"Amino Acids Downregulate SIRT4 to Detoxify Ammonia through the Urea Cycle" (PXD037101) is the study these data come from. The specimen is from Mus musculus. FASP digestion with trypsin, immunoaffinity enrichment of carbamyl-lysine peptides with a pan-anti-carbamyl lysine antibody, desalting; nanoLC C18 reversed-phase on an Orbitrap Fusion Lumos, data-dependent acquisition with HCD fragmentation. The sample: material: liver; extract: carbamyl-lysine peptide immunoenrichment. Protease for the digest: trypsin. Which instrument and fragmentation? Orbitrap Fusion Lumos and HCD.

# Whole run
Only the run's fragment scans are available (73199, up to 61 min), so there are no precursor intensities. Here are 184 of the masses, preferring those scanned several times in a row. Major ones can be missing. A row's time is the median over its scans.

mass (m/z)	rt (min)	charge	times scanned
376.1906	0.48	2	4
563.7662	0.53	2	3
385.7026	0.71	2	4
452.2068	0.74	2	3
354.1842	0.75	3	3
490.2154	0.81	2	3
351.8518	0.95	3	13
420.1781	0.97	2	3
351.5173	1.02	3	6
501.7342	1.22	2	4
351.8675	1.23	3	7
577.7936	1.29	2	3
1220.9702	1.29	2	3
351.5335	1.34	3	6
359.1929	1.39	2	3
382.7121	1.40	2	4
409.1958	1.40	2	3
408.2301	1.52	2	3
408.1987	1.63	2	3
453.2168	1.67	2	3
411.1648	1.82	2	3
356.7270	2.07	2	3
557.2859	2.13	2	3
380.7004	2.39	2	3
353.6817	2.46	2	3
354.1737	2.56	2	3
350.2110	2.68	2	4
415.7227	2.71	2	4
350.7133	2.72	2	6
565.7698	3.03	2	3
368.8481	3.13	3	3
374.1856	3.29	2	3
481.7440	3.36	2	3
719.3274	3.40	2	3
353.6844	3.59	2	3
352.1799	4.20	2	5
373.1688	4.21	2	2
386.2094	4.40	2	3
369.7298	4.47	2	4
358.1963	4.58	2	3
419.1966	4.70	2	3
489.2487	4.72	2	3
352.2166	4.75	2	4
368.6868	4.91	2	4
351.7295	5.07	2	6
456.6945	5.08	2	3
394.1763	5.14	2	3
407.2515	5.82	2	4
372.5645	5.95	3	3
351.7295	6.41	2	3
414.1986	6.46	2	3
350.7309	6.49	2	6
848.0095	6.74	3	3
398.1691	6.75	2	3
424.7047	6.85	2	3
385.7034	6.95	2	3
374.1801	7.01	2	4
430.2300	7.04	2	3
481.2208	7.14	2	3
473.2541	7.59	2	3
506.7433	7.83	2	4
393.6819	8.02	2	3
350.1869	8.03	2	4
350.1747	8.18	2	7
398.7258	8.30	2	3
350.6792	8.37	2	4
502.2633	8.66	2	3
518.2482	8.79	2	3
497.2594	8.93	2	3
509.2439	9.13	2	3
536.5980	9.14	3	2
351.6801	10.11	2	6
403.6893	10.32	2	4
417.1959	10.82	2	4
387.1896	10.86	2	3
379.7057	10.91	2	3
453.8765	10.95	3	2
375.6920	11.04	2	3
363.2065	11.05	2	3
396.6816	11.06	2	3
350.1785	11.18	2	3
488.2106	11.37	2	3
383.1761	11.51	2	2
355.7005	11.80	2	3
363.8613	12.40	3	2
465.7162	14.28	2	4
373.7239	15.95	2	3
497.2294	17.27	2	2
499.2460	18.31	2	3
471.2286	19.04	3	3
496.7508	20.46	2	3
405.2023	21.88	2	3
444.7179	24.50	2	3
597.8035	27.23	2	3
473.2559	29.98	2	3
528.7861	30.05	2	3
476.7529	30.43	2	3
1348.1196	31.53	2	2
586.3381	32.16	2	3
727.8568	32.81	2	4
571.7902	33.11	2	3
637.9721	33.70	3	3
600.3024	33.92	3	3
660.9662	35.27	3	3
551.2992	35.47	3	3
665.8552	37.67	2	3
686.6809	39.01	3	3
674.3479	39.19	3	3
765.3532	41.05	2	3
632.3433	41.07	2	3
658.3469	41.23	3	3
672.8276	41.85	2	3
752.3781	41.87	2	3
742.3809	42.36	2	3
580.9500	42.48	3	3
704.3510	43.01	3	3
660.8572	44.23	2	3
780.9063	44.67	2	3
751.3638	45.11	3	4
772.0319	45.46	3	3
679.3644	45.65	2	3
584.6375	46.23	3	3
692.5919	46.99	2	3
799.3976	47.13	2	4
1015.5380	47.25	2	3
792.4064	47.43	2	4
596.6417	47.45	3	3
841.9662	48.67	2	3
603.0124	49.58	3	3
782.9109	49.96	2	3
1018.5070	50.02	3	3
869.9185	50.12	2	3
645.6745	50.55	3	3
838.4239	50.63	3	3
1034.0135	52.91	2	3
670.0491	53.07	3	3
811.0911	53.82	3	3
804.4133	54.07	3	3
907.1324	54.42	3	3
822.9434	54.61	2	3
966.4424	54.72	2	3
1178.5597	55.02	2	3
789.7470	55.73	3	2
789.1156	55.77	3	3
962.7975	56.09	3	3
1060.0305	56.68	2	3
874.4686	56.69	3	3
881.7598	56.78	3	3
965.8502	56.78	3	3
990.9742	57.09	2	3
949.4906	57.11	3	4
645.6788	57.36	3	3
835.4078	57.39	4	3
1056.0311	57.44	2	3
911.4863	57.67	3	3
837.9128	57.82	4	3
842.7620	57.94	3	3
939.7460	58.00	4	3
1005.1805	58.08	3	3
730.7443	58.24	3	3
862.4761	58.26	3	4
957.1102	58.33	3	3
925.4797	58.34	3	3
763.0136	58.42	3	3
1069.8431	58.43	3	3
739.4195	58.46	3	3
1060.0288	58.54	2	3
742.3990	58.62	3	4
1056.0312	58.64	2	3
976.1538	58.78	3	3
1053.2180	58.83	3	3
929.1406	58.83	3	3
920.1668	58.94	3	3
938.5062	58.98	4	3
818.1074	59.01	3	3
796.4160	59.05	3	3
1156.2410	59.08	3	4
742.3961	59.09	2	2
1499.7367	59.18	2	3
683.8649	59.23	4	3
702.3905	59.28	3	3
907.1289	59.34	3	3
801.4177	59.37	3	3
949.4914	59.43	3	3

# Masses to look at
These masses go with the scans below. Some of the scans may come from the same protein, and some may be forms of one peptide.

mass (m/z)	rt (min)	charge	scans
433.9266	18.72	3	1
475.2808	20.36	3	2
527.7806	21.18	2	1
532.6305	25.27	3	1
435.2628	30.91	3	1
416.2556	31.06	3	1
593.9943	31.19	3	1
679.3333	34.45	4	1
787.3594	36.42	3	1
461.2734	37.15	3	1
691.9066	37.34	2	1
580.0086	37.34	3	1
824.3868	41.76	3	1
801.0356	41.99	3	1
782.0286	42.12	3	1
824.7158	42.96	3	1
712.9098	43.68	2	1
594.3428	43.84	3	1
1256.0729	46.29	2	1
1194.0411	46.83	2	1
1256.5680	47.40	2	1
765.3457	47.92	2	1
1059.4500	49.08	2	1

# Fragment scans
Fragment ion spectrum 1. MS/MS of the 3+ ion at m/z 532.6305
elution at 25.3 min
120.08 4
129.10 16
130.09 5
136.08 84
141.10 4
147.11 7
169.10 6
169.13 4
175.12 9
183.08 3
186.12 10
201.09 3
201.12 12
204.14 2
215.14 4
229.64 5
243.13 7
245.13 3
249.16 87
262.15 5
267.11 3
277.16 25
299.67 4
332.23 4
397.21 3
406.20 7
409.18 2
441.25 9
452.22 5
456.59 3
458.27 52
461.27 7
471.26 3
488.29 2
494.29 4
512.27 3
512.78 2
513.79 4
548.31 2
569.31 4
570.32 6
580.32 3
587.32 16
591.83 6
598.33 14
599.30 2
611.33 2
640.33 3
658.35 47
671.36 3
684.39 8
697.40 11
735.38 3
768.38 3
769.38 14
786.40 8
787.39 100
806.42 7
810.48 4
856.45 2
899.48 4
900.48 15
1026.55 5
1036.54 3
First choice: DIK[Carbamidomethyl]GVSEIVHEGKK
Probability correct: 0.90
Other possibilities: n/a
Protein: Fatty acid-binding protein, liver (Fabp1, P12710)
Peak identities:
ion	m/z
y(1)	147.11
y(3)	332.23
y(4)	461.27
y(5)	598.33
y(5)^2	299.67
y(6)	697.40
y(7)	810.48
y(9)	1026.55
y(9)^2	513.79
y(11)^2	591.83
y(12)^2	684.39
y(12)^3	456.59
y(13)^3	494.29
b(4)	471.26
b(5)	570.32
b(7)	786.40
b(8)	899.48
y(1)-H2O	129.10
y(1)-NH3	130.09
y(5)-H2O	580.32
b(3)-NH3	397.21
b(5)-NH3^2	277.16
b(6)-NH3	640.33
b(7)-H2O	768.38
b(7)-NH3	769.38
b(8)-H2O^2	441.25
a(2)	201.12
HEGK internal	452.22

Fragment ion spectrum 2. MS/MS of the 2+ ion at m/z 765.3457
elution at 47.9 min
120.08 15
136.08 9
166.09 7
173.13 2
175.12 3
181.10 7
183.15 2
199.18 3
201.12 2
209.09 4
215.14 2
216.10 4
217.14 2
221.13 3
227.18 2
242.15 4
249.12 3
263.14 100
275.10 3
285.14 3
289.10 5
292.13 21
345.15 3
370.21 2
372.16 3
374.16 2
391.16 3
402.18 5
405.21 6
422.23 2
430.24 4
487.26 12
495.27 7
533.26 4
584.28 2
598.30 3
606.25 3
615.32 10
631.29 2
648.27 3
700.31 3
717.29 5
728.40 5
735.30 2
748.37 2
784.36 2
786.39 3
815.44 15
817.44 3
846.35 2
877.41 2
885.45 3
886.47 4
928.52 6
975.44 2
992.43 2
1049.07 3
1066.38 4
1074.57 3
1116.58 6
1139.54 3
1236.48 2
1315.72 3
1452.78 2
First choice: YQLQSQENFEPF
Probability correct: 0.99
Other possibilities: n/a
Protein: Fatty acid-binding protein, liver (Fabp1, P12710)
Peak identities:
ion	m/z
y(1)	166.09
y(2)	263.14
b(2)	292.13
b(3)	405.21
b(6)	748.37
b(7)	877.41
b(2)-NH3	275.10
QS internal	216.10
QL internal	242.15
QLQ internal	370.21
ENF internal	391.16
Imm-F	120.08
Imm-Y	136.08

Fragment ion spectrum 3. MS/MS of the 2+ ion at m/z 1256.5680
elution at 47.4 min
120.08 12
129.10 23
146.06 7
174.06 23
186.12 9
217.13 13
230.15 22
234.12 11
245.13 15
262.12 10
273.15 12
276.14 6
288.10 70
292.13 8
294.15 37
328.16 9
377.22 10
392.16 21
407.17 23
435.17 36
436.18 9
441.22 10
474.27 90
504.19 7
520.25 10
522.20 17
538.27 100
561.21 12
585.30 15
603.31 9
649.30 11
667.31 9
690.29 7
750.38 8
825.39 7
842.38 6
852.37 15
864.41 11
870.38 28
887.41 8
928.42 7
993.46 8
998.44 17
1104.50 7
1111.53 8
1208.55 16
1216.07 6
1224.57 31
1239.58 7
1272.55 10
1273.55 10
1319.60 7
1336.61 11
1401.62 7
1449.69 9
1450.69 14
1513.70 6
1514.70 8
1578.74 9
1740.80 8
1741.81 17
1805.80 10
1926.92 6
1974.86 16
First choice: MNFSGK[Carbamyl]YQLQSQENFEPFM[Oxidation]K
Probability correct: 0.30
Other possibilities: [Carbamyl]-MNFSGKYQLQSQENFEPFM[Oxidation]K [0.10]
The site of the modification is ambiguous.
Protein: Fatty acid-binding protein, liver (Fabp1, P12710), if the peptide is right
Peak identities, assuming the first:
ion	m/z
y(2)	294.15
y(3)	441.22
y(4)	538.27
y(5)	667.31
y(7)	928.42
y(10)	1272.55
y(12)	1513.70
b(16)	1974.86
y(1)-H2O	129.10
y(2)-CH4SO	230.15
y(2)-H2O	276.14
y(3)-CH4SO	377.22
y(4)-CH4SO	474.27
y(5)-CH4SO	603.31
y(5)-H2O	649.30
y(6)-CH4SO	750.38
y(8)-CH4SO	993.46
y(11)-CH4SO	1336.61
y(12)-CH4SO	1449.69
b(6)-H2O	690.29
p-CH4SO^2	1224.57
FSG internal	292.13
PFM[Oxidation] internal	392.16
GK[Carbamyl]YQ internal	520.25
Imm-F	120.08
y(10) iso1	1273.55
y(12)-CH4SO iso1	1450.69
y(12) iso1	1514.70

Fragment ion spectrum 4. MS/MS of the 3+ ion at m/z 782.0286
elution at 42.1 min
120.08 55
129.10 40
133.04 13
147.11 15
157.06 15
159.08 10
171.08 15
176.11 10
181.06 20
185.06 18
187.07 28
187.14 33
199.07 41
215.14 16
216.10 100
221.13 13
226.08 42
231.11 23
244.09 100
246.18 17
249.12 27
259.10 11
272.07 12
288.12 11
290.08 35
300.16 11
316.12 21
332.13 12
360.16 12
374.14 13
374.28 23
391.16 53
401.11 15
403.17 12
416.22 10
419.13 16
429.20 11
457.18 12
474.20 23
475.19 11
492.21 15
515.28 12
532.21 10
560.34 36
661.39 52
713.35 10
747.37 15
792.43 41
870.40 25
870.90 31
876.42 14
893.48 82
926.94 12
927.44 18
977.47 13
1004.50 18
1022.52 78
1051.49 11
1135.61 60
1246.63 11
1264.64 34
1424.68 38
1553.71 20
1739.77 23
First choice: NEFTLGEEC[Carbamidomethyl]ELETMTGEKVK
Probability correct: 0.99
Other possibilities: n/a
Protein: Fatty acid-binding protein, liver (Fabp1, P12710)
Peak identities:
ion	m/z
y(1)	147.11
y(2)	246.18
y(3)	374.28
y(5)	560.34
y(6)	661.39
y(7)	792.43
y(8)	893.48
y(9)	1022.52
y(10)	1135.61
y(11)	1264.64
y(12)	1424.68
y(13)	1553.71
y(15)	1739.77
y(15)^2	870.40
y(16)^2	926.94
y(17)^2	977.47
b(2)	244.09
b(3)	391.16
b(4)	492.21
y(1)-H2O	129.10
y(9)-H2O	1004.50
y(11)-H2O	1246.63
b(2)-H2O	226.08
b(3)-NH3	374.14
b(4)-H2O	474.20
a(2)	216.10
TG internal	159.08
GE internal	187.07
TL-CO internal	187.14
TL internal	215.14
FT-CO internal	221.13
FT-H2O internal	231.11
FT internal	249.12
EC[Carbamidomethyl]-H2O internal	272.07
TGE internal	288.12
EC[Carbamidomethyl] internal	290.08
LGE internal	300.16
GEE internal	316.12
C[Carbamidomethyl]EL internal	403.17
TGEK internal	416.22
LGEE internal	429.20
EC[Carbamidomethyl]EL internal	532.21
Imm-F	120.08
Imm-C(cam)	133.04
y(15)^2 iso1	870.90
y(16)^2 iso1	927.44

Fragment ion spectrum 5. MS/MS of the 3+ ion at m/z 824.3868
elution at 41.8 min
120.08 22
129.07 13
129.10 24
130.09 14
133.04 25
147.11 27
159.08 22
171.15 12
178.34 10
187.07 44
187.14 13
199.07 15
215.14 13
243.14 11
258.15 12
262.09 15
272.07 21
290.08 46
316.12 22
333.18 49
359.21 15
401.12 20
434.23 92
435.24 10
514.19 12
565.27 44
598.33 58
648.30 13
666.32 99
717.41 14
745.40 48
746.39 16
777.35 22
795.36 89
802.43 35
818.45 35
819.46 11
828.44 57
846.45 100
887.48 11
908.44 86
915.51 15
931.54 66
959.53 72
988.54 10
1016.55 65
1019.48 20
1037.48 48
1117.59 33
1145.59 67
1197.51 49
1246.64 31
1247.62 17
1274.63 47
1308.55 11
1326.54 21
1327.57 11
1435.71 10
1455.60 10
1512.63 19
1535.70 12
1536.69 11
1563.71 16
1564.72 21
First choice: VVRNEFTLGEEC[Carbamidomethyl]ELETMTGEK
Probability correct: 0.99
Other possibilities: n/a
Protein: Fatty acid-binding protein, liver (Fabp1, P12710)
Peak identities:
ion	m/z
y(1)	147.11
y(3)	333.18
y(4)	434.23
y(5)	565.27
y(6)	666.32
y(7)	795.36
y(8)	908.44
y(9)	1037.48
y(10)	1197.51
y(11)	1326.54
y(12)	1455.60
y(13)	1512.63
b(5)	598.33
b(6)	745.40
b(7)	846.45
b(8)	959.53
b(9)	1016.55
b(10)	1145.59
b(11)	1274.63
b(13)	1563.71
b(17)^2	1019.48
y(1)-H2O	129.10
y(1)-NH3	130.09
y(2)-H2O	258.15
y(6)-H2O	648.30
y(7)-H2O	777.35
y(11)-H2O	1308.55
b(7)-H2O	828.44
a(2)	171.15
a(6)	717.41
a(8)	931.54
a(11)	1246.64
TG internal	159.08
GE internal	187.07
TL-CO internal	187.14
TL internal	215.14
EL internal	243.14
EC[Carbamidomethyl]-CO internal	262.09
EC[Carbamidomethyl]-H2O internal	272.07
EC[Carbamidomethyl] internal	290.08
Imm-F	120.08
Imm-C(cam)	133.04
b(13) iso1	1564.72

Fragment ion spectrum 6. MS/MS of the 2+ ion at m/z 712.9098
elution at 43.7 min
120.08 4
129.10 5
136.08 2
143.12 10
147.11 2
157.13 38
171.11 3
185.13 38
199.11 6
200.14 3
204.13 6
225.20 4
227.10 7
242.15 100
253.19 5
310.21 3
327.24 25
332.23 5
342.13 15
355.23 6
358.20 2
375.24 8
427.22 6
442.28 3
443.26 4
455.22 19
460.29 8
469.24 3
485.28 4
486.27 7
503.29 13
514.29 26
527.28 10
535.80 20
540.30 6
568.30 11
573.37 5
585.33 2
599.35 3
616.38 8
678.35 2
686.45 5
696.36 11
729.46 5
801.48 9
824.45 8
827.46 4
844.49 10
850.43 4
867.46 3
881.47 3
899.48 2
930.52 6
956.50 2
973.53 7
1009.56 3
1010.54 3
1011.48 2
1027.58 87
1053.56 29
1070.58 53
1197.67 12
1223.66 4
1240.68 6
First choice: AIGLPEDLIQK[Carbamyl]GK
Probability correct: 0.90
Other possibilities: n/a
Protein: Fatty acid-binding protein, liver (Fabp1, P12710)
Peak identities:
ion	m/z
y(1)	147.11
y(2)	204.13
y(3)	375.24
y(4)	503.29
y(5)	616.38
y(6)	729.46
y(7)	844.49
y(8)	973.53
y(9)	1070.58
y(9)^2	535.80
y(11)	1240.68
b(2)	185.13
b(3)	242.15
b(4)	355.23
b(7)	696.36
y(1)-H2O	129.10
y(4)-H2O	485.28
y(4)-NH3	486.27
y(5)-NH3	599.35
y(7)-NH3	827.46
y(8)-NH3	956.50
y(9)-NH3	1053.56
y(9)-NH3^2	527.28
y(11)-NH3	1223.66
b(7)-H2O	678.35
a(2)	157.13
a(4)	327.24
IG-CO internal	143.12
IG internal	171.11
PE-CO internal	199.11
PE internal	227.10
PED internal	342.13
LPED internal	455.22
PEDLI internal	568.30

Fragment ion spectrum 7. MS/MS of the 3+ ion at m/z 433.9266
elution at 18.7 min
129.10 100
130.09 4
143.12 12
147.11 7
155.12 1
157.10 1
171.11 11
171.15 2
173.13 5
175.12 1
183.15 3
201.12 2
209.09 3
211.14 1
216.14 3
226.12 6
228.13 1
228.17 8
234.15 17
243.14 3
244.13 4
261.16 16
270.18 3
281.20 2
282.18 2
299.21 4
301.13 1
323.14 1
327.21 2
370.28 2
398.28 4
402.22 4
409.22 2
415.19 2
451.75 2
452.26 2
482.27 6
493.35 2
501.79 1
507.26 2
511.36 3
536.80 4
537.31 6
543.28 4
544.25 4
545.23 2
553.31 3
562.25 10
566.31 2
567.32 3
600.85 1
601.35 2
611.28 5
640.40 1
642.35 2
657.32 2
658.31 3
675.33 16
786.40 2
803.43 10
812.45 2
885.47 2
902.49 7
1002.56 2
First choice: VKAVVKLEGDNK
Probability correct: 0.99
Other possibilities: n/a
Protein: Fatty acid-binding protein, liver (Fabp1, P12710)
Peak identities:
ion	m/z
y(1)	147.11
y(2)	261.16
y(5)	562.25
y(6)	675.33
y(7)	803.43
y(7)^2	402.22
y(8)	902.49
y(8)^2	451.75
y(10)^2	536.80
y(11)^2	600.85
b(2)	228.17
b(3)	299.21
b(4)	398.28
y(1)-H2O	129.10
y(1)-NH3	130.09
y(2)-NH3	244.13
y(6)-H2O	657.32
y(6)-NH3	658.31
y(7)-NH3	786.40
y(8)-NH3	885.47
b(2)-NH3	211.14
b(3)-H2O	281.20
b(3)-NH3	282.18
a(4)	370.28
AVV internal	270.18
LEGD internal	415.19
y(8)^2 iso1	452.26

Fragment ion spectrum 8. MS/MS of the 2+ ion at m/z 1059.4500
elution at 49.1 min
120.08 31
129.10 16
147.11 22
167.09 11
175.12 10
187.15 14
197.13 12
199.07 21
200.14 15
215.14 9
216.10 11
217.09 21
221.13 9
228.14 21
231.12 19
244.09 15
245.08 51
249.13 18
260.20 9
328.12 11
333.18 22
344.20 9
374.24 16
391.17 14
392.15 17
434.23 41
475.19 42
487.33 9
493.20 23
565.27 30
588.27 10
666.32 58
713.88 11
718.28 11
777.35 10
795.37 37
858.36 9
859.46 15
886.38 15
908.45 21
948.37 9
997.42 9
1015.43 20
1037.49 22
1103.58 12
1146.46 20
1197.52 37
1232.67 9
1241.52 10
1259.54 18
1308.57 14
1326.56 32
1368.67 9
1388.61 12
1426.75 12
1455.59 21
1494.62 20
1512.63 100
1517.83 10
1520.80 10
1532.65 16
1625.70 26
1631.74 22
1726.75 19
Relative to scan 5, the neutral mass is about 353.25 Da lighter. The peaks in common include that scan's y(6), y(7), y(8), y(9), y(10), y(11), y(12) and y(13). Moved by the same mass: scan 5's b(5) to 245.08 (b(2) here), b(6) to 392.15 (b(3) here), b(7) to 493.20 (b(4) here).
First choice: N[Deamidated]EFTLGEEC[Carbamidomethyl]ELETMTGEK
Probability correct: 0.98
Other possibilities: n/a
Protein: Fatty acid-binding protein, liver (Fabp1, P12710)
Peak identities:
ion	m/z
y(1)	147.11
y(3)	333.18
y(4)	434.23
y(5)	565.27
y(6)	666.32
y(7)	795.37
y(8)	908.45
y(9)	1037.49
y(10)	1197.52
y(11)	1326.56
y(12)	1455.59
y(13)	1512.63
y(14)	1625.70
y(15)	1726.75
b(2)	245.08
b(3)	392.15
b(4)	493.20
y(1)-H2O	129.10
y(7)-H2O	777.35
y(11)-H2O	1308.57
y(13)-H2O	1494.62
b(4)-H2O	475.19
b(5)-H2O	588.27
a(2)	217.09
TL-CO internal	187.15
TL-H2O internal	197.13
TL internal	215.14
FT-CO internal	221.13
FT-H2O internal	231.12
FT internal	249.13
TMTG internal	391.17
Imm-F	120.08

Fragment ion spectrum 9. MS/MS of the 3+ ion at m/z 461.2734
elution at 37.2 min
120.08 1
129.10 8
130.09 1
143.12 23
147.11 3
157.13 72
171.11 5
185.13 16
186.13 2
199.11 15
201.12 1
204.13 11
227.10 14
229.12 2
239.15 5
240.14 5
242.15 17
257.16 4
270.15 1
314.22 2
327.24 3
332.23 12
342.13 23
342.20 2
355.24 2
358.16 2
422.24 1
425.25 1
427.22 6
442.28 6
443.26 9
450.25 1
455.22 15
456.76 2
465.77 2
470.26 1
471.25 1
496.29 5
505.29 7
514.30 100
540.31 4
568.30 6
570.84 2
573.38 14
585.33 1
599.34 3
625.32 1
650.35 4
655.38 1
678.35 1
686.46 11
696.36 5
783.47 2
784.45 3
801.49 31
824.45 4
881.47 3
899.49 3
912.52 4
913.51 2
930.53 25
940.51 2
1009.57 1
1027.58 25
Compared with scan 6, this peptide measures about 43.01 Da lighter. Shared peaks include that scan's b(2), b(3), b(4), b(7), y(1) and y(2). Shifted by that mass: that scan's y(3) to 332.23, y(5) to 573.38, y(6) to 686.46, y(7) to 801.49, y(8) to 930.53.
First choice: AIGLPEDLIQKGK
Probability correct: 0.99
Other possibilities: n/a
Protein: Fatty acid-binding protein, liver (Fabp1, P12710)
Peak identities:
ion	m/z
y(1)	147.11
y(2)	204.13
y(3)	332.23
y(5)	573.38
y(6)	686.46
y(7)	801.49
y(8)	930.53
y(8)^2	465.77
y(9)	1027.58
y(9)^2	514.30
y(10)^2	570.84
y(11)^2	599.34
b(2)	185.13
b(3)	242.15
b(4)	355.24
b(7)	696.36
y(1)-H2O	129.10
y(1)-NH3	130.09
y(2)-H2O	186.13
y(4)-H2O	442.28
y(4)-NH3	443.26
y(7)-H2O	783.47
y(7)-NH3	784.45
y(8)-H2O	912.52
y(8)-NH3	913.51
y(8)-H2O^2	456.76
y(9)-H2O	1009.57
y(9)-H2O^2	505.29
b(7)-H2O	678.35
a(2)	157.13
a(4)	327.24
IG-CO internal	143.12
IG internal	171.11
PE-CO internal	199.11
DL-CO internal	201.12
PE internal	227.10
DL internal	229.12
QK internal	257.16
PED internal	342.13
DLI internal	342.20
EDL internal	358.16
LPED internal	455.22
DLIQ internal	470.26
PEDLI internal	568.30

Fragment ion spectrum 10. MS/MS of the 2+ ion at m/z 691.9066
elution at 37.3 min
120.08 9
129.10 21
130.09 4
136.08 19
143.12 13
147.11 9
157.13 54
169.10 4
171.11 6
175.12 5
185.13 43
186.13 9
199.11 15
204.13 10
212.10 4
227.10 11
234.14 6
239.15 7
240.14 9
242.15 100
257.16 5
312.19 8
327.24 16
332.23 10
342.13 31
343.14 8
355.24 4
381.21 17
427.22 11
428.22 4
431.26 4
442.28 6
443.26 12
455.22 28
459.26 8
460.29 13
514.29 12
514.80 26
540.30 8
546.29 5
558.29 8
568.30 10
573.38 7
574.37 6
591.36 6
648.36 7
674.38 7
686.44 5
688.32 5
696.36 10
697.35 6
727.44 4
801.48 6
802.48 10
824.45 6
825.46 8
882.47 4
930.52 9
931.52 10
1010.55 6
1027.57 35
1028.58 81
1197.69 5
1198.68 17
First choice: AIGLPEDLIQKGK via the M+1 peak
Probability correct: 0.99
Other possibilities: n/a
Protein: Fatty acid-binding protein, liver (Fabp1, P12710)
Peak identities:
ion	m/z
y(1)	147.11
y(2)	204.13
y(3)	332.23
y(4)	460.29
y(5)	573.38
y(7)	801.48
y(8)	930.52
y(9)	1027.57
y(9)^2	514.29
y(11)	1197.69
b(2)	185.13
b(3)	242.15
b(4)	355.24
b(7)	696.36
y(1)-H2O	129.10
y(1)-NH3	130.09
y(4)-H2O	442.28
y(4)-NH3	443.26
y(9)-NH3	1010.55
a(2)	157.13
a(4)	327.24
IG-CO internal	143.12
IG internal	171.11
PE-CO internal	199.11
PE internal	227.10
QK internal	257.16
PED internal	342.13
LPED internal	455.22
PEDLI internal	568.30
y(9)^2 iso1	514.80
y(7) iso1	802.48
y(9) iso1	1028.58

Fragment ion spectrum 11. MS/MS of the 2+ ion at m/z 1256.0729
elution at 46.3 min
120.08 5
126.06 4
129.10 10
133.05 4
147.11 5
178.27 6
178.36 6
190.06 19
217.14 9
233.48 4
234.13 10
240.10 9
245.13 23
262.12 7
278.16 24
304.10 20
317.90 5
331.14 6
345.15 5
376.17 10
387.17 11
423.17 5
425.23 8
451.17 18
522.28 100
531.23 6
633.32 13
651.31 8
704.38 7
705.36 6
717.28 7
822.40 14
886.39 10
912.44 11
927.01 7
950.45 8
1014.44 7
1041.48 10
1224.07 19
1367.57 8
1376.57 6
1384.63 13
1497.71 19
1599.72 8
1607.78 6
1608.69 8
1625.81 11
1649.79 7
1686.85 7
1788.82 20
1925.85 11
First choice: [Acetyl]-M[Oxidation]NFSGKYQLQSQENFEPFMK
Probability correct: 0.99
Other possibilities: n/a
Protein: Fatty acid-binding protein, liver (Fabp1, P12710)
Peak identities:
ion	m/z
y(1)	147.11
y(2)	278.16
y(3)	425.23
y(4)	522.28
y(7)	912.44
y(8)	1041.48
y(11)	1384.63
y(12)	1497.71
y(14)	1788.82
b(1)	190.06
b(2)	304.10
b(3)	451.17
b(7)	886.39
b(8)	1014.44
b(13)	1599.72
y(1)-H2O	129.10
y(5)-H2O	633.32
y(13)-H2O	1607.78
y(15)-NH3^2	950.45
b(2)-CH4SO	240.10
b(3)-CH4SO	387.17
a(3)	423.17
PF-CO internal	217.14
PF internal	245.13
NF internal	262.12
PFM internal	376.17
Imm-F	120.08

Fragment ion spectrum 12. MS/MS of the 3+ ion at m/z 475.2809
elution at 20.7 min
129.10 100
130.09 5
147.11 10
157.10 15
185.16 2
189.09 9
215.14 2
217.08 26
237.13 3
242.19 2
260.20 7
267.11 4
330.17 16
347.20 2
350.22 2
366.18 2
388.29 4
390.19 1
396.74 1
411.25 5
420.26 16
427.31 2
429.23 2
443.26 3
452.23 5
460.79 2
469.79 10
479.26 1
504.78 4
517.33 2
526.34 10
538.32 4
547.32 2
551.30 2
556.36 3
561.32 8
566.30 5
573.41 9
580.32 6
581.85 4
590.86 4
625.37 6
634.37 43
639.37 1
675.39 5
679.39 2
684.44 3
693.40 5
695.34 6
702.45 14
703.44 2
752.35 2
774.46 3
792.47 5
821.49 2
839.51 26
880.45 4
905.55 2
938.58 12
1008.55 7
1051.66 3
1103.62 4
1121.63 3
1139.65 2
First choice: GVSEIVHEGKKIK
Probability correct: 0.99
Other possibilities: n/a
Protein: Fatty acid-binding protein, liver (Fabp1, P12710)
Peak identities:
ion	m/z
y(1)	147.11
y(2)	260.20
y(3)	388.29
y(5)	573.41
y(6)	702.45
y(7)	839.51
y(7)^2	420.26
y(8)	938.58
y(8)^2	469.79
y(9)	1051.66
y(9)^2	526.34
y(10)^2	590.86
y(11)^2	634.37
b(2)	157.10
b(12)^2	639.37
y(1)-NH3	130.09
y(2)-H2O	242.19
y(6)-H2O	684.44
y(7)-H2O	821.49
y(7)-H2O^2	411.25
y(8)-H2O^2	460.79
y(9)-H2O^2	517.33
y(10)-H2O^2	581.85
y(11)-H2O^2	625.37
y(12)-NH3^2	675.39
a(2)	129.10
SE-CO internal	189.09
SE internal	217.08
VH internal	237.13
HE internal	267.11
SEI internal	330.17
IVH internal	350.22
VHE internal	366.18
GKKI internal	427.31
VSEI internal	429.23
EGKK internal	443.26
EIVH internal	479.26

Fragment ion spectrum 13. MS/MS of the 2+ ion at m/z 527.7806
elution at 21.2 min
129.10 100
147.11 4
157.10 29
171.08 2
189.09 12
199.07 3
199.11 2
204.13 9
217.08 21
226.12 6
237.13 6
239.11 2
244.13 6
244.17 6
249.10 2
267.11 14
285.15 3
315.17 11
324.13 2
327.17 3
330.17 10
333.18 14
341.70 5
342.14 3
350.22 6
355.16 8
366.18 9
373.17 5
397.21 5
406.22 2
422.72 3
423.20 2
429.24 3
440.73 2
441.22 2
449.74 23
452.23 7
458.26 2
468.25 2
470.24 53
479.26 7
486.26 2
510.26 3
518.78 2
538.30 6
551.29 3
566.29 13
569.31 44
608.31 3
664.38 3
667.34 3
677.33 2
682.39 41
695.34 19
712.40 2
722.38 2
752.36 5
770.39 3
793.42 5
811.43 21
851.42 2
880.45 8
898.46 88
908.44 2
Relative to scan 12, this peptide measures about 369.27 Da lighter. Recurring here: scan 12's b(2) and y(1). Moved by the same mass, divided by the ion's charge: that scan's y(5) to 204.13 (y(2) here), y(6) to 333.18 (y(3) here), y(7) to 470.24 (y(4) here), y(8) to 569.31 (y(5) here), y(8)^2 to 285.15 (y(5)^2 here).
First choice: GVSEIVHEGK
Probability correct: 0.99
Other possibilities: n/a
Protein: Fatty acid-binding protein, liver (Fabp1, P12710)
Peak identities:
ion	m/z
y(1)	147.11
y(2)	204.13
y(3)	333.18
y(4)	470.24
y(5)	569.31
y(5)^2	285.15
y(6)	682.39
y(6)^2	341.70
y(7)	811.43
y(7)^2	406.22
y(8)	898.46
y(8)^2	449.74
b(2)	157.10
b(3)	244.13
b(4)	373.17
b(5)	486.26
b(7)	722.38
b(8)	851.42
b(9)	908.44
y(3)-H2O	315.17
y(4)-H2O	452.23
y(5)-H2O	551.29
y(6)-H2O	664.38
y(7)-H2O	793.42
y(7)-H2O^2	397.21
y(8)-H2O	880.45
y(8)-H2O^2	440.73
y(8)-NH3^2	441.22
b(3)-H2O	226.12
b(4)-H2O	355.16
b(5)-H2O	468.25
a(2)	129.10
a(5)	458.26
p-H2O^2	518.78
SE-CO internal	189.09
SE-H2O internal	199.07
SE internal	217.08
VH internal	237.13
HE-CO internal	239.11
HE-H2O internal	249.10
HE internal	267.11
HEG internal	324.13
SEI internal	330.17
IVH internal	350.22
VHE internal	366.18
VSEI internal	429.24
EIVH internal	479.26

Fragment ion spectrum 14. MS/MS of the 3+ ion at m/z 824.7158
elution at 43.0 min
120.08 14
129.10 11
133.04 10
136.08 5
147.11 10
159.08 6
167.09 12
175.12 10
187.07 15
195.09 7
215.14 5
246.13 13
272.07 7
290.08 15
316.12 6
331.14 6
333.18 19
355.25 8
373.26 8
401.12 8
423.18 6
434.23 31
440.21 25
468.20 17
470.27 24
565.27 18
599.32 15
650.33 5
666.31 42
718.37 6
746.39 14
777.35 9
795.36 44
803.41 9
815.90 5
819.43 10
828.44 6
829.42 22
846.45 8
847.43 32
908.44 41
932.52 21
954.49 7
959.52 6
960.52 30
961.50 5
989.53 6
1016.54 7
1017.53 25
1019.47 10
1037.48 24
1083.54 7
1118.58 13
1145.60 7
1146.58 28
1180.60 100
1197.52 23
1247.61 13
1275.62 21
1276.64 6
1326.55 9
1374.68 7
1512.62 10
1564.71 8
Relative to scan 5, the neutral mass is about 0.99 Da heavier. Shared peaks include scan 5's y(5), y(6), y(7), y(8), y(9), y(10), y(11) and y(13). Moved by the same mass: that scan's b(5) to 599.32, b(6) to 746.39, b(7) to 847.43, b(8) to 960.52, b(9) to 1017.53.
First choice: VVRN[Deamidated]EFTLGEEC[Carbamidomethyl]ELETMTGEK
Probability correct: 0.98
Other possibilities: n/a
Protein: Fatty acid-binding protein, liver (Fabp1, P12710)
Peak identities:
ion	m/z
y(1)	147.11
y(3)	333.18
y(3)^2	167.09
y(4)	434.23
y(5)	565.27
y(6)	666.31
y(7)	795.36
y(8)	908.44
y(9)	1037.48
y(10)	1197.52
y(11)	1326.55
y(13)	1512.62
b(3)	355.25
b(4)	470.27
b(5)	599.32
b(6)	746.39
b(7)	847.43
b(8)	960.52
b(9)	1017.53
b(10)	1146.58
b(11)	1275.62
b(13)	1564.71
y(1)-H2O	129.10
y(7)-H2O	777.35
y(9)-H2O	1019.47
b(7)-H2O	829.42
a(7)	819.43
a(8)	932.52
TG internal	159.08
GE internal	187.07
TL internal	215.14
EC[Carbamidomethyl]-H2O internal	272.07
EC[Carbamidomethyl] internal	290.08
Imm-F	120.08
Imm-C(cam)	133.04

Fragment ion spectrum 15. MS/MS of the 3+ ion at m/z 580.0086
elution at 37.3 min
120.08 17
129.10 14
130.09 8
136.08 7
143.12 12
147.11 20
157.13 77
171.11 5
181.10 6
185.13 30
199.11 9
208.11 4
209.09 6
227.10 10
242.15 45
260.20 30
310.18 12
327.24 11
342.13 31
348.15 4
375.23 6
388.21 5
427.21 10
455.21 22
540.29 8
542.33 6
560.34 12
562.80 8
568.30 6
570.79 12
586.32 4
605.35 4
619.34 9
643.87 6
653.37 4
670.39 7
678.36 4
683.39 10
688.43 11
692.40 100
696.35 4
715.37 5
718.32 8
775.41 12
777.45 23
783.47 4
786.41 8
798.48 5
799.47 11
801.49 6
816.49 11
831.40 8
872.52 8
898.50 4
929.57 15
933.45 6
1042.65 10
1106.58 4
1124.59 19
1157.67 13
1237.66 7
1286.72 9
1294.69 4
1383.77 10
Compared with scan 9, the neutral mass is about 356.21 Da heavier. The peaks in common include scan 9's b(2), b(3), b(7) and y(1). Shifted by that mass: scan 9's y(2) to 560.34 (y(5) here), y(3) to 688.43 (y(6) here), y(5) to 929.57 (y(8) here), y(6) to 1042.65 (y(9) here), y(7) to 1157.67 (y(10) here).
First choice: AIGLPEDLIQKGKDIK
Probability correct: 0.99
Other possibilities: n/a
Protein: Fatty acid-binding protein, liver (Fabp1, P12710)
Peak identities:
ion	m/z
y(1)	147.11
y(2)	260.20
y(3)	375.23
y(5)	560.34
y(6)	688.43
y(7)	816.49
y(8)	929.57
y(9)	1042.65
y(10)	1157.67
y(11)	1286.72
y(11)^2	643.87
y(12)	1383.77
y(12)^2	692.40
y(14)^2	777.45
b(2)	185.13
b(3)	242.15
b(7)	696.35
y(1)-H2O	129.10
y(1)-NH3	130.09
y(5)-H2O	542.33
y(7)-H2O	798.48
y(7)-NH3	799.47
y(12)-H2O^2	683.39
b(7)-H2O	678.36
a(2)	157.13
IG-CO internal	143.12
IG internal	171.11
PE-CO internal	199.11
PE-H2O internal	209.09
PE internal	227.10
PED internal	342.13
LPED internal	455.21
PEDLI internal	568.30

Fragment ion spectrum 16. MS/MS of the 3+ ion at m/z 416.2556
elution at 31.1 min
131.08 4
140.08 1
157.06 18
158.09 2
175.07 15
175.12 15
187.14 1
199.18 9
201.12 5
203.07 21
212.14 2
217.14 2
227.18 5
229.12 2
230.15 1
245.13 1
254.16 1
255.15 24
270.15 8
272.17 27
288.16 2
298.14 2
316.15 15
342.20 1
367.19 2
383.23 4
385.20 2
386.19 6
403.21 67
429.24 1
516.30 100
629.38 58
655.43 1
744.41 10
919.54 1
First choice: LTITYGPKVVR
Probability correct: 0.90
Other possibilities: n/a
Protein: Fatty acid-binding protein, liver (Fabp1, P12710)
Peak identities:
ion	m/z
y(1)	175.12
y(6)	655.43
y(8)	919.54
y(1)-NH3	158.09
b(8)-NH3^2	429.24
a(2)	187.14
Probable second peptide in the scan: SDLLMPR [z=2] - b(2) 203.07, y(2) 272.17, b(3) 316.15, y(3) 403.21, y(4) 516.30, y(5) 629.38, y(6) 744.41

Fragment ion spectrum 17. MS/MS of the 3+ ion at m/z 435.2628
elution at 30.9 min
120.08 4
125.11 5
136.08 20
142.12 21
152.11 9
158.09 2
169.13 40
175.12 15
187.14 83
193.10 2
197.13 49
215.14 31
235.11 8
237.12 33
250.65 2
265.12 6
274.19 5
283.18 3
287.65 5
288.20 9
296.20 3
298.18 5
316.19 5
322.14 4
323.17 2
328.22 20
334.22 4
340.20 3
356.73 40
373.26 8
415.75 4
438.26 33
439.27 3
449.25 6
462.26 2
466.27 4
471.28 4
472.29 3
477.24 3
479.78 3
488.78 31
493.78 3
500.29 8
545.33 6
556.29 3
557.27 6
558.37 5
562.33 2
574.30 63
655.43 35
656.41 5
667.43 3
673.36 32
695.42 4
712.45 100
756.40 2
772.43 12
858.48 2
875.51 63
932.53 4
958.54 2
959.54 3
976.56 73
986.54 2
Relative to scan 16, this peptide measures about 57.02 Da heavier. Recurring here: scan 16's y(1). Shifted by that mass: that scan's y(6) to 712.45, y(8) to 976.56.
First choice: LTITYGPK[Carbamidomethyl]VVR
Probability correct: 0.90
Other possibilities: n/a
Protein: Fatty acid-binding protein, liver (Fabp1, P12710)
Peak identities:
ion	m/z
y(1)	175.12
y(2)	274.19
y(3)	373.26
y(4)	558.37
y(5)	655.43
y(6)	712.45
y(6)^2	356.73
y(7)	875.51
y(7)^2	438.26
y(8)	976.56
y(8)^2	488.78
y(9)^2	545.33
b(2)	215.14
b(8)^2	466.27
y(1)-NH3	158.09
y(6)-NH3	695.42
y(7)-NH3	858.48
y(8)-H2O	958.54
y(8)-NH3	959.54
y(8)-H2O^2	479.78
b(2)-H2O	197.13
a(2)	187.14
TY-CO internal	237.12
TY internal	265.12
PK[Carbamidomethyl] internal	283.18
TIT-H2O internal	298.18
TIT internal	316.19
GPK[Carbamidomethyl] internal	340.20
GPK[Carbamidomethyl]V internal	439.27
Imm-Y	136.08

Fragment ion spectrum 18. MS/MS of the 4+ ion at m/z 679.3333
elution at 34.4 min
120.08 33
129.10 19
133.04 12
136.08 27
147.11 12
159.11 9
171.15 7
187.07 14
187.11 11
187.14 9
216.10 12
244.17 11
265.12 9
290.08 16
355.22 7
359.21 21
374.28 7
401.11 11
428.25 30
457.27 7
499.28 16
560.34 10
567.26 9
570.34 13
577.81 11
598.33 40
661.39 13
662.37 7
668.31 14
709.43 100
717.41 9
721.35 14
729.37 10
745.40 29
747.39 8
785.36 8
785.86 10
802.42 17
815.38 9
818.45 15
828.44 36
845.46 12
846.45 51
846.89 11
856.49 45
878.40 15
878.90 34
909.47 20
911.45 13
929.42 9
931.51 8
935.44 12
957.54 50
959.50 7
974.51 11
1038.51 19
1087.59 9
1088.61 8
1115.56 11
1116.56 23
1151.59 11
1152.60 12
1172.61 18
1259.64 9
Against scan 5, this peptide measures about 243.17 Da heavier. The peaks in common include scan 5's b(5), b(6), b(7) and y(1). Shifted by that mass: that scan's y(6) to 909.47 (y(8) here), y(7) to 1038.51 (y(9) here), y(8) to 1151.59 (y(10) here).
First choice: VVRNEFTLGEEC[Carbamidomethyl]ELETM[Oxidation]TGEKVK
Probability correct: 0.99
Other possibilities: n/a
Protein: Fatty acid-binding protein, liver (Fabp1, P12710)
Peak identities:
ion	m/z
y(1)	147.11
y(3)	374.28
y(5)	560.34
y(6)	661.39
y(8)	909.47
y(9)	1038.51
y(10)	1151.59
y(13)^2	785.36
y(15)^2	878.40
b(5)	598.33
b(6)	745.40
b(7)	846.45
y(1)-H2O	129.10
y(9)-CH4SO	974.51
y(10)-CH4SO	1087.59
b(7)-H2O	828.44
a(2)	171.15
a(6)	717.41
a(7)	818.45
Imm-F	120.08
Imm-C(cam)	133.04
y(13)^2 iso1	785.86
y(10) iso1	1152.60

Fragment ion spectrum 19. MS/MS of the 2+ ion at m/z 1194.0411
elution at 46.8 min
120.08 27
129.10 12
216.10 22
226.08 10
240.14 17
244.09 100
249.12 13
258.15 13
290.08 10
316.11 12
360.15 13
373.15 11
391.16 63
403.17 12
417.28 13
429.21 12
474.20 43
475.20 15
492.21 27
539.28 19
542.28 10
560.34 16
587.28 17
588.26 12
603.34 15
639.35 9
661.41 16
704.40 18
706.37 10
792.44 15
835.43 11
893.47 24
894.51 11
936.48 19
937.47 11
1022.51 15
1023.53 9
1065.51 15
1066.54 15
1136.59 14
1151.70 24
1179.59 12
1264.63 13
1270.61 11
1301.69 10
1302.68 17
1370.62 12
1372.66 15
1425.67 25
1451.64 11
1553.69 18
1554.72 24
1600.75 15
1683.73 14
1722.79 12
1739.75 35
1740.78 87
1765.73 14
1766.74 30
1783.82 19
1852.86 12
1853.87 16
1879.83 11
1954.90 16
First choice: NEFTLGEEC[Carbamidomethyl]ELETMTGEK[Carbamyl]VK
Probability correct: 0.40
Other possibilities: n/a
Protein: Fatty acid-binding protein, liver (Fabp1, P12710), if the peptide is right
Peak identities:
ion	m/z
y(3)	417.28
y(5)	603.34
y(6)	704.40
y(7)	835.43
y(8)	936.48
y(9)	1065.51
b(2)	244.09
b(3)	391.16
b(4)	492.21
y(1)-H2O	129.10
y(15)-NH3	1765.73
b(2)-H2O	226.08
b(3)-H2O	373.15
b(4)-H2O	474.20
b(5)-H2O	587.28
b(5)-NH3	588.26
b(15)-H2O	1766.74
a(2)	216.10
Imm-F	120.08

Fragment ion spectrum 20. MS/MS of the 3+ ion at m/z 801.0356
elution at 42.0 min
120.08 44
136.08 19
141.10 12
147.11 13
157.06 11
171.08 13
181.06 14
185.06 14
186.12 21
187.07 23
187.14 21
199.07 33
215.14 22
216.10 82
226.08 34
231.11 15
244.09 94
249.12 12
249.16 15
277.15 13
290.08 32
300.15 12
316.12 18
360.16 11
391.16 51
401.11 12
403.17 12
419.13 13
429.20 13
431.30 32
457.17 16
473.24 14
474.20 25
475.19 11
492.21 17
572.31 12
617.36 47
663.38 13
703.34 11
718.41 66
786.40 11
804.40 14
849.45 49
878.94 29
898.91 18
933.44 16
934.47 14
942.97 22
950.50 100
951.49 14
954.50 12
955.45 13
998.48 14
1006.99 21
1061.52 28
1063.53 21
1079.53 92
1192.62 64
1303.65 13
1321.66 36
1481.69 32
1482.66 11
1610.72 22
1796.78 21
Against scan 4, the neutral mass is about 57.02 Da heavier. The peaks in common include that scan's b(2), b(3), b(4) and y(1). Moved by the same mass: scan 4's y(3) to 431.30, y(5) to 617.36, y(6) to 718.41, y(7) to 849.45, y(8) to 950.50.
First choice: NEFTLGEEC[Carbamidomethyl]ELETMTGEK[Carbamidomethyl]VK
Probability correct: 0.70
Other possibilities: n/a
Protein: Fatty acid-binding protein, liver (Fabp1, P12710), if the peptide is right
Peak identities:
ion	m/z
y(1)	147.11
y(3)	431.30
y(5)	617.36
y(6)	718.41
y(7)	849.45
y(8)	950.50
y(9)	1079.53
y(10)	1192.62
y(11)	1321.66
y(12)	1481.69
y(13)	1610.72
y(15)	1796.78
y(15)^2	898.91
y(16)^2	955.45
b(2)	244.09
b(3)	391.16
b(4)	492.21
y(9)-H2O	1061.52
y(11)-H2O	1303.65
b(2)-H2O	226.08
b(4)-H2O	474.20
b(4)-NH3	475.19
a(2)	216.10
GE internal	187.07
TL-CO internal	187.14
TL internal	215.14
EC[Carbamidomethyl] internal	290.08
LGE internal	300.15
GEE internal	316.12
EEC[Carbamidomethyl]-H2O internal	401.11
C[Carbamidomethyl]EL internal	403.17
EEC[Carbamidomethyl] internal	419.13
LGEE internal	429.20
TGEK[Carbamidomethyl] internal	473.24
Imm-F	120.08

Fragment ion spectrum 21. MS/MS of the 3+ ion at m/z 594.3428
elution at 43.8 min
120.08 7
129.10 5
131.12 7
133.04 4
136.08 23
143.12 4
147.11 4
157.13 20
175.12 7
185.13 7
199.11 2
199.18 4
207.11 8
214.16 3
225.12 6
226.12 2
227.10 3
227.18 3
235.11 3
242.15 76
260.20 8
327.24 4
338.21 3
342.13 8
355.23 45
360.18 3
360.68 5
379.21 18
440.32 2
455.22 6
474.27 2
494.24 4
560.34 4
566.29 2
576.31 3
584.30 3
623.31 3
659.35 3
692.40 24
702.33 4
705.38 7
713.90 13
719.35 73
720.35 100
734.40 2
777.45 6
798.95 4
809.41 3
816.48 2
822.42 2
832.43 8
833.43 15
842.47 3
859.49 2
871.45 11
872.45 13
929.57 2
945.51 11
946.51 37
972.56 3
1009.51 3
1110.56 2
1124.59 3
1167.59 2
First choice: AIGLPEDLIQK[Carbamyl]GKDIK
Probability correct: 0.35
Other possibilities: n/a
Protein: Fatty acid-binding protein, liver (Fabp1, P12710), if the peptide is right
Peak identities:
ion	m/z
y(1)	147.11
y(2)	260.20
y(5)	560.34
y(12)^2	713.90
y(14)^2	798.95
b(2)	185.13
b(3)	242.15
b(4)	355.23
y(1)-H2O	129.10
y(7)-NH3	842.47
y(12)-NH3^2	705.38
a(2)	157.13
a(3)	214.16
a(4)	327.24
PED internal	342.13
LPED internal	455.22

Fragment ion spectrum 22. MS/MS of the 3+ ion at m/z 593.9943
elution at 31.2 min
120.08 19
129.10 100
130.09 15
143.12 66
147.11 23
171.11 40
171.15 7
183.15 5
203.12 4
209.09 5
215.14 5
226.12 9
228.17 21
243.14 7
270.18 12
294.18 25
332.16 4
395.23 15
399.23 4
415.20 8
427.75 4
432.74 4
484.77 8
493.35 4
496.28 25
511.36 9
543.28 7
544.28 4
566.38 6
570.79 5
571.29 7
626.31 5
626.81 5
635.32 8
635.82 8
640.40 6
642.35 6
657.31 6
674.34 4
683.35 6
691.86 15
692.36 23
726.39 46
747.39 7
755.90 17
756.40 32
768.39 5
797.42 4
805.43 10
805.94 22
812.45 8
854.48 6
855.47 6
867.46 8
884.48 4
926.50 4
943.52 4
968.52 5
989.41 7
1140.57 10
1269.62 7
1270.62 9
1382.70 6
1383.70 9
First choice: AVVKLEGDNKMVTTFK
Probability correct: 0.99
Other possibilities: n/a
Protein: Fatty acid-binding protein, liver (Fabp1, P12710)
Peak identities:
ion	m/z
y(1)	147.11
y(2)	294.18
y(3)	395.23
y(4)	496.28
y(6)	726.39
y(7)	854.48
y(7)^2	427.75
y(8)	968.52
y(8)^2	484.77
y(10)	1140.57
y(10)^2	570.79
y(11)	1269.62
y(11)^2	635.32
y(12)	1382.70
y(12)^2	691.86
y(13)^2	755.90
y(14)^2	805.43
b(2)	171.11
b(3)	270.18
b(5)	511.36
b(6)	640.40
b(8)	812.45
b(9)	926.50
y(1)-H2O	129.10
y(1)-NH3	130.09
y(11)-H2O^2	626.31
y(11)-NH3^2	626.81
y(12)-NH3^2	683.35
y(13)-NH3^2	747.39
b(5)-H2O	493.35
a(2)	143.12
VK internal	228.17
MVT internal	332.16
GDNK internal	415.20
Imm-F	120.08
y(10)^2 iso1	571.29
y(11)^2 iso1	635.82
y(12)^2 iso1	692.36
y(11) iso1	1270.62
y(12) iso1	1383.70

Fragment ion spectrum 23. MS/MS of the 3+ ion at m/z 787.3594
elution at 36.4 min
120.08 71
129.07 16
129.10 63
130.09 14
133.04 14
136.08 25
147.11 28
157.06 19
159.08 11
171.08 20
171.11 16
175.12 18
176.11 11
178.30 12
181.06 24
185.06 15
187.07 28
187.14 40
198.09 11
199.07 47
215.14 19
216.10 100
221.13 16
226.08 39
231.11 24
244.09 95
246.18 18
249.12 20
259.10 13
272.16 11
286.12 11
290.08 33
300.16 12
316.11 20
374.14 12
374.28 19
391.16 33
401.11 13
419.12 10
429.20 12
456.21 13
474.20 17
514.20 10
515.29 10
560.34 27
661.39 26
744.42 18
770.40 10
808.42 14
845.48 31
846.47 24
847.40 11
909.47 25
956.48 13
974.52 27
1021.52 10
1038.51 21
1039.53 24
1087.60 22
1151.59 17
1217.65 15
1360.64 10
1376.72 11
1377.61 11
Against scan 4, this peptide measures about 15.99 Da heavier. Recurring here: scan 4's b(2), b(3), y(1), y(2), y(3), y(5) and y(6). Moved by the same mass: that scan's y(7) to 808.42, y(8) to 909.47, y(9) to 1038.51, y(10) to 1151.59.
First choice: NEFTLGEEC[Carbamidomethyl]ELETM[Oxidation]TGEKVK
Probability correct: 0.99
Other possibilities: n/a
Protein: Fatty acid-binding protein, liver (Fabp1, P12710)
Peak identities:
ion	m/z
y(1)	147.11
y(2)	246.18
y(3)	374.28
y(5)	560.34
y(6)	661.39
y(7)	808.42
y(8)	909.47
y(9)	1038.51
y(10)	1151.59
b(2)	244.09
b(3)	391.16
y(1)-H2O	129.10
y(1)-NH3	130.09
y(7)-CH4SO	744.42
y(8)-CH4SO	845.48
y(9)-CH4SO	974.52
y(10)-CH4SO	1087.60
b(2)-H2O	226.08
a(2)	216.10
TG internal	159.08
LG internal	171.11
GE internal	187.07
TL-CO internal	187.14
TL internal	215.14
FT-CO internal	221.13
FT-H2O internal	231.11
FT internal	249.12
EC[Carbamidomethyl] internal	290.08
GEE internal	316.11
EEC[Carbamidomethyl]-H2O internal	401.11
EEC[Carbamidomethyl] internal	419.12
Imm-F	120.08
Imm-C(cam)	133.04

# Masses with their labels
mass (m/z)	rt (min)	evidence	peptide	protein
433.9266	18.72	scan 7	VKAVVKLEGDNK	Fabp1
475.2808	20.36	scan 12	GVSEIVHEGKKIK	Fabp1
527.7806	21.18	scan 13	GVSEIVHEGK	Fabp1
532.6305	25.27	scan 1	DIK[Carbamidomethyl]GVSEIVHEGKK	Fabp1
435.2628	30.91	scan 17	LTITYGPK[Carbamidomethyl]VVR	Fabp1
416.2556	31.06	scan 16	LTITYGPKVVR	Fabp1
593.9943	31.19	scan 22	AVVKLEGDNKMVTTFK	Fabp1
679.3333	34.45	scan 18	VVRNEFTLGEEC[Carbamidomethyl]ELETM[Oxidation]TGEKVK	Fabp1
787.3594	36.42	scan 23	NEFTLGEEC[Carbamidomethyl]ELETM[Oxidation]TGEKVK	Fabp1
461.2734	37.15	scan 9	AIGLPEDLIQKGK	Fabp1
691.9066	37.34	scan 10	AIGLPEDLIQKGK via the M+1 peak	Fabp1
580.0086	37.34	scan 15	AIGLPEDLIQKGKDIK	Fabp1
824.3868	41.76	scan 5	VVRNEFTLGEEC[Carbamidomethyl]ELETMTGEK	Fabp1
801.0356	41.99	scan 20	NEFTLGEEC[Carbamidomethyl]ELETMTGEK[Carbamidomethyl]VK (uncertain)	Fabp1, if the peptide is right
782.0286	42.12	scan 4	NEFTLGEEC[Carbamidomethyl]ELETMTGEKVK	Fabp1
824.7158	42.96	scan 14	VVRN[Deamidated]EFTLGEEC[Carbamidomethyl]ELETMTGEK	Fabp1
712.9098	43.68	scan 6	AIGLPEDLIQK[Carbamyl]GK	Fabp1
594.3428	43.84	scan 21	AIGLPEDLIQK[Carbamyl]GKDIK (only a guess)	Fabp1, if the peptide is right
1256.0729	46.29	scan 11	[Acetyl]-M[Oxidation]NFSGKYQLQSQENFEPFMK	Fabp1
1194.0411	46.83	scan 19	NEFTLGEEC[Carbamidomethyl]ELETMTGEK[Carbamyl]VK (only a guess)	Fabp1, if the peptide is right
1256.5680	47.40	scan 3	MNFSGK[Carbamyl]YQLQSQENFEPFM[Oxidation]K (only a guess)	Fabp1, if the peptide is right
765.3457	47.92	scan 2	YQLQSQENFEPF	Fabp1
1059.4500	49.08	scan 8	N[Deamidated]EFTLGEEC[Carbamidomethyl]ELETMTGEK	Fabp1

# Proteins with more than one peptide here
- Scans 1, 2, 4, 5, 6, 7, 8, 9, 10, 11, 12, 13, 14, 15, 16, 17, 18, 22 and 23: 14 peptides of Fatty acid-binding protein, liver (Fabp1, P12710). These scans cover residues 1-96 of its 127 residues. Scans 3, 19, 20 and 21 may belong here too.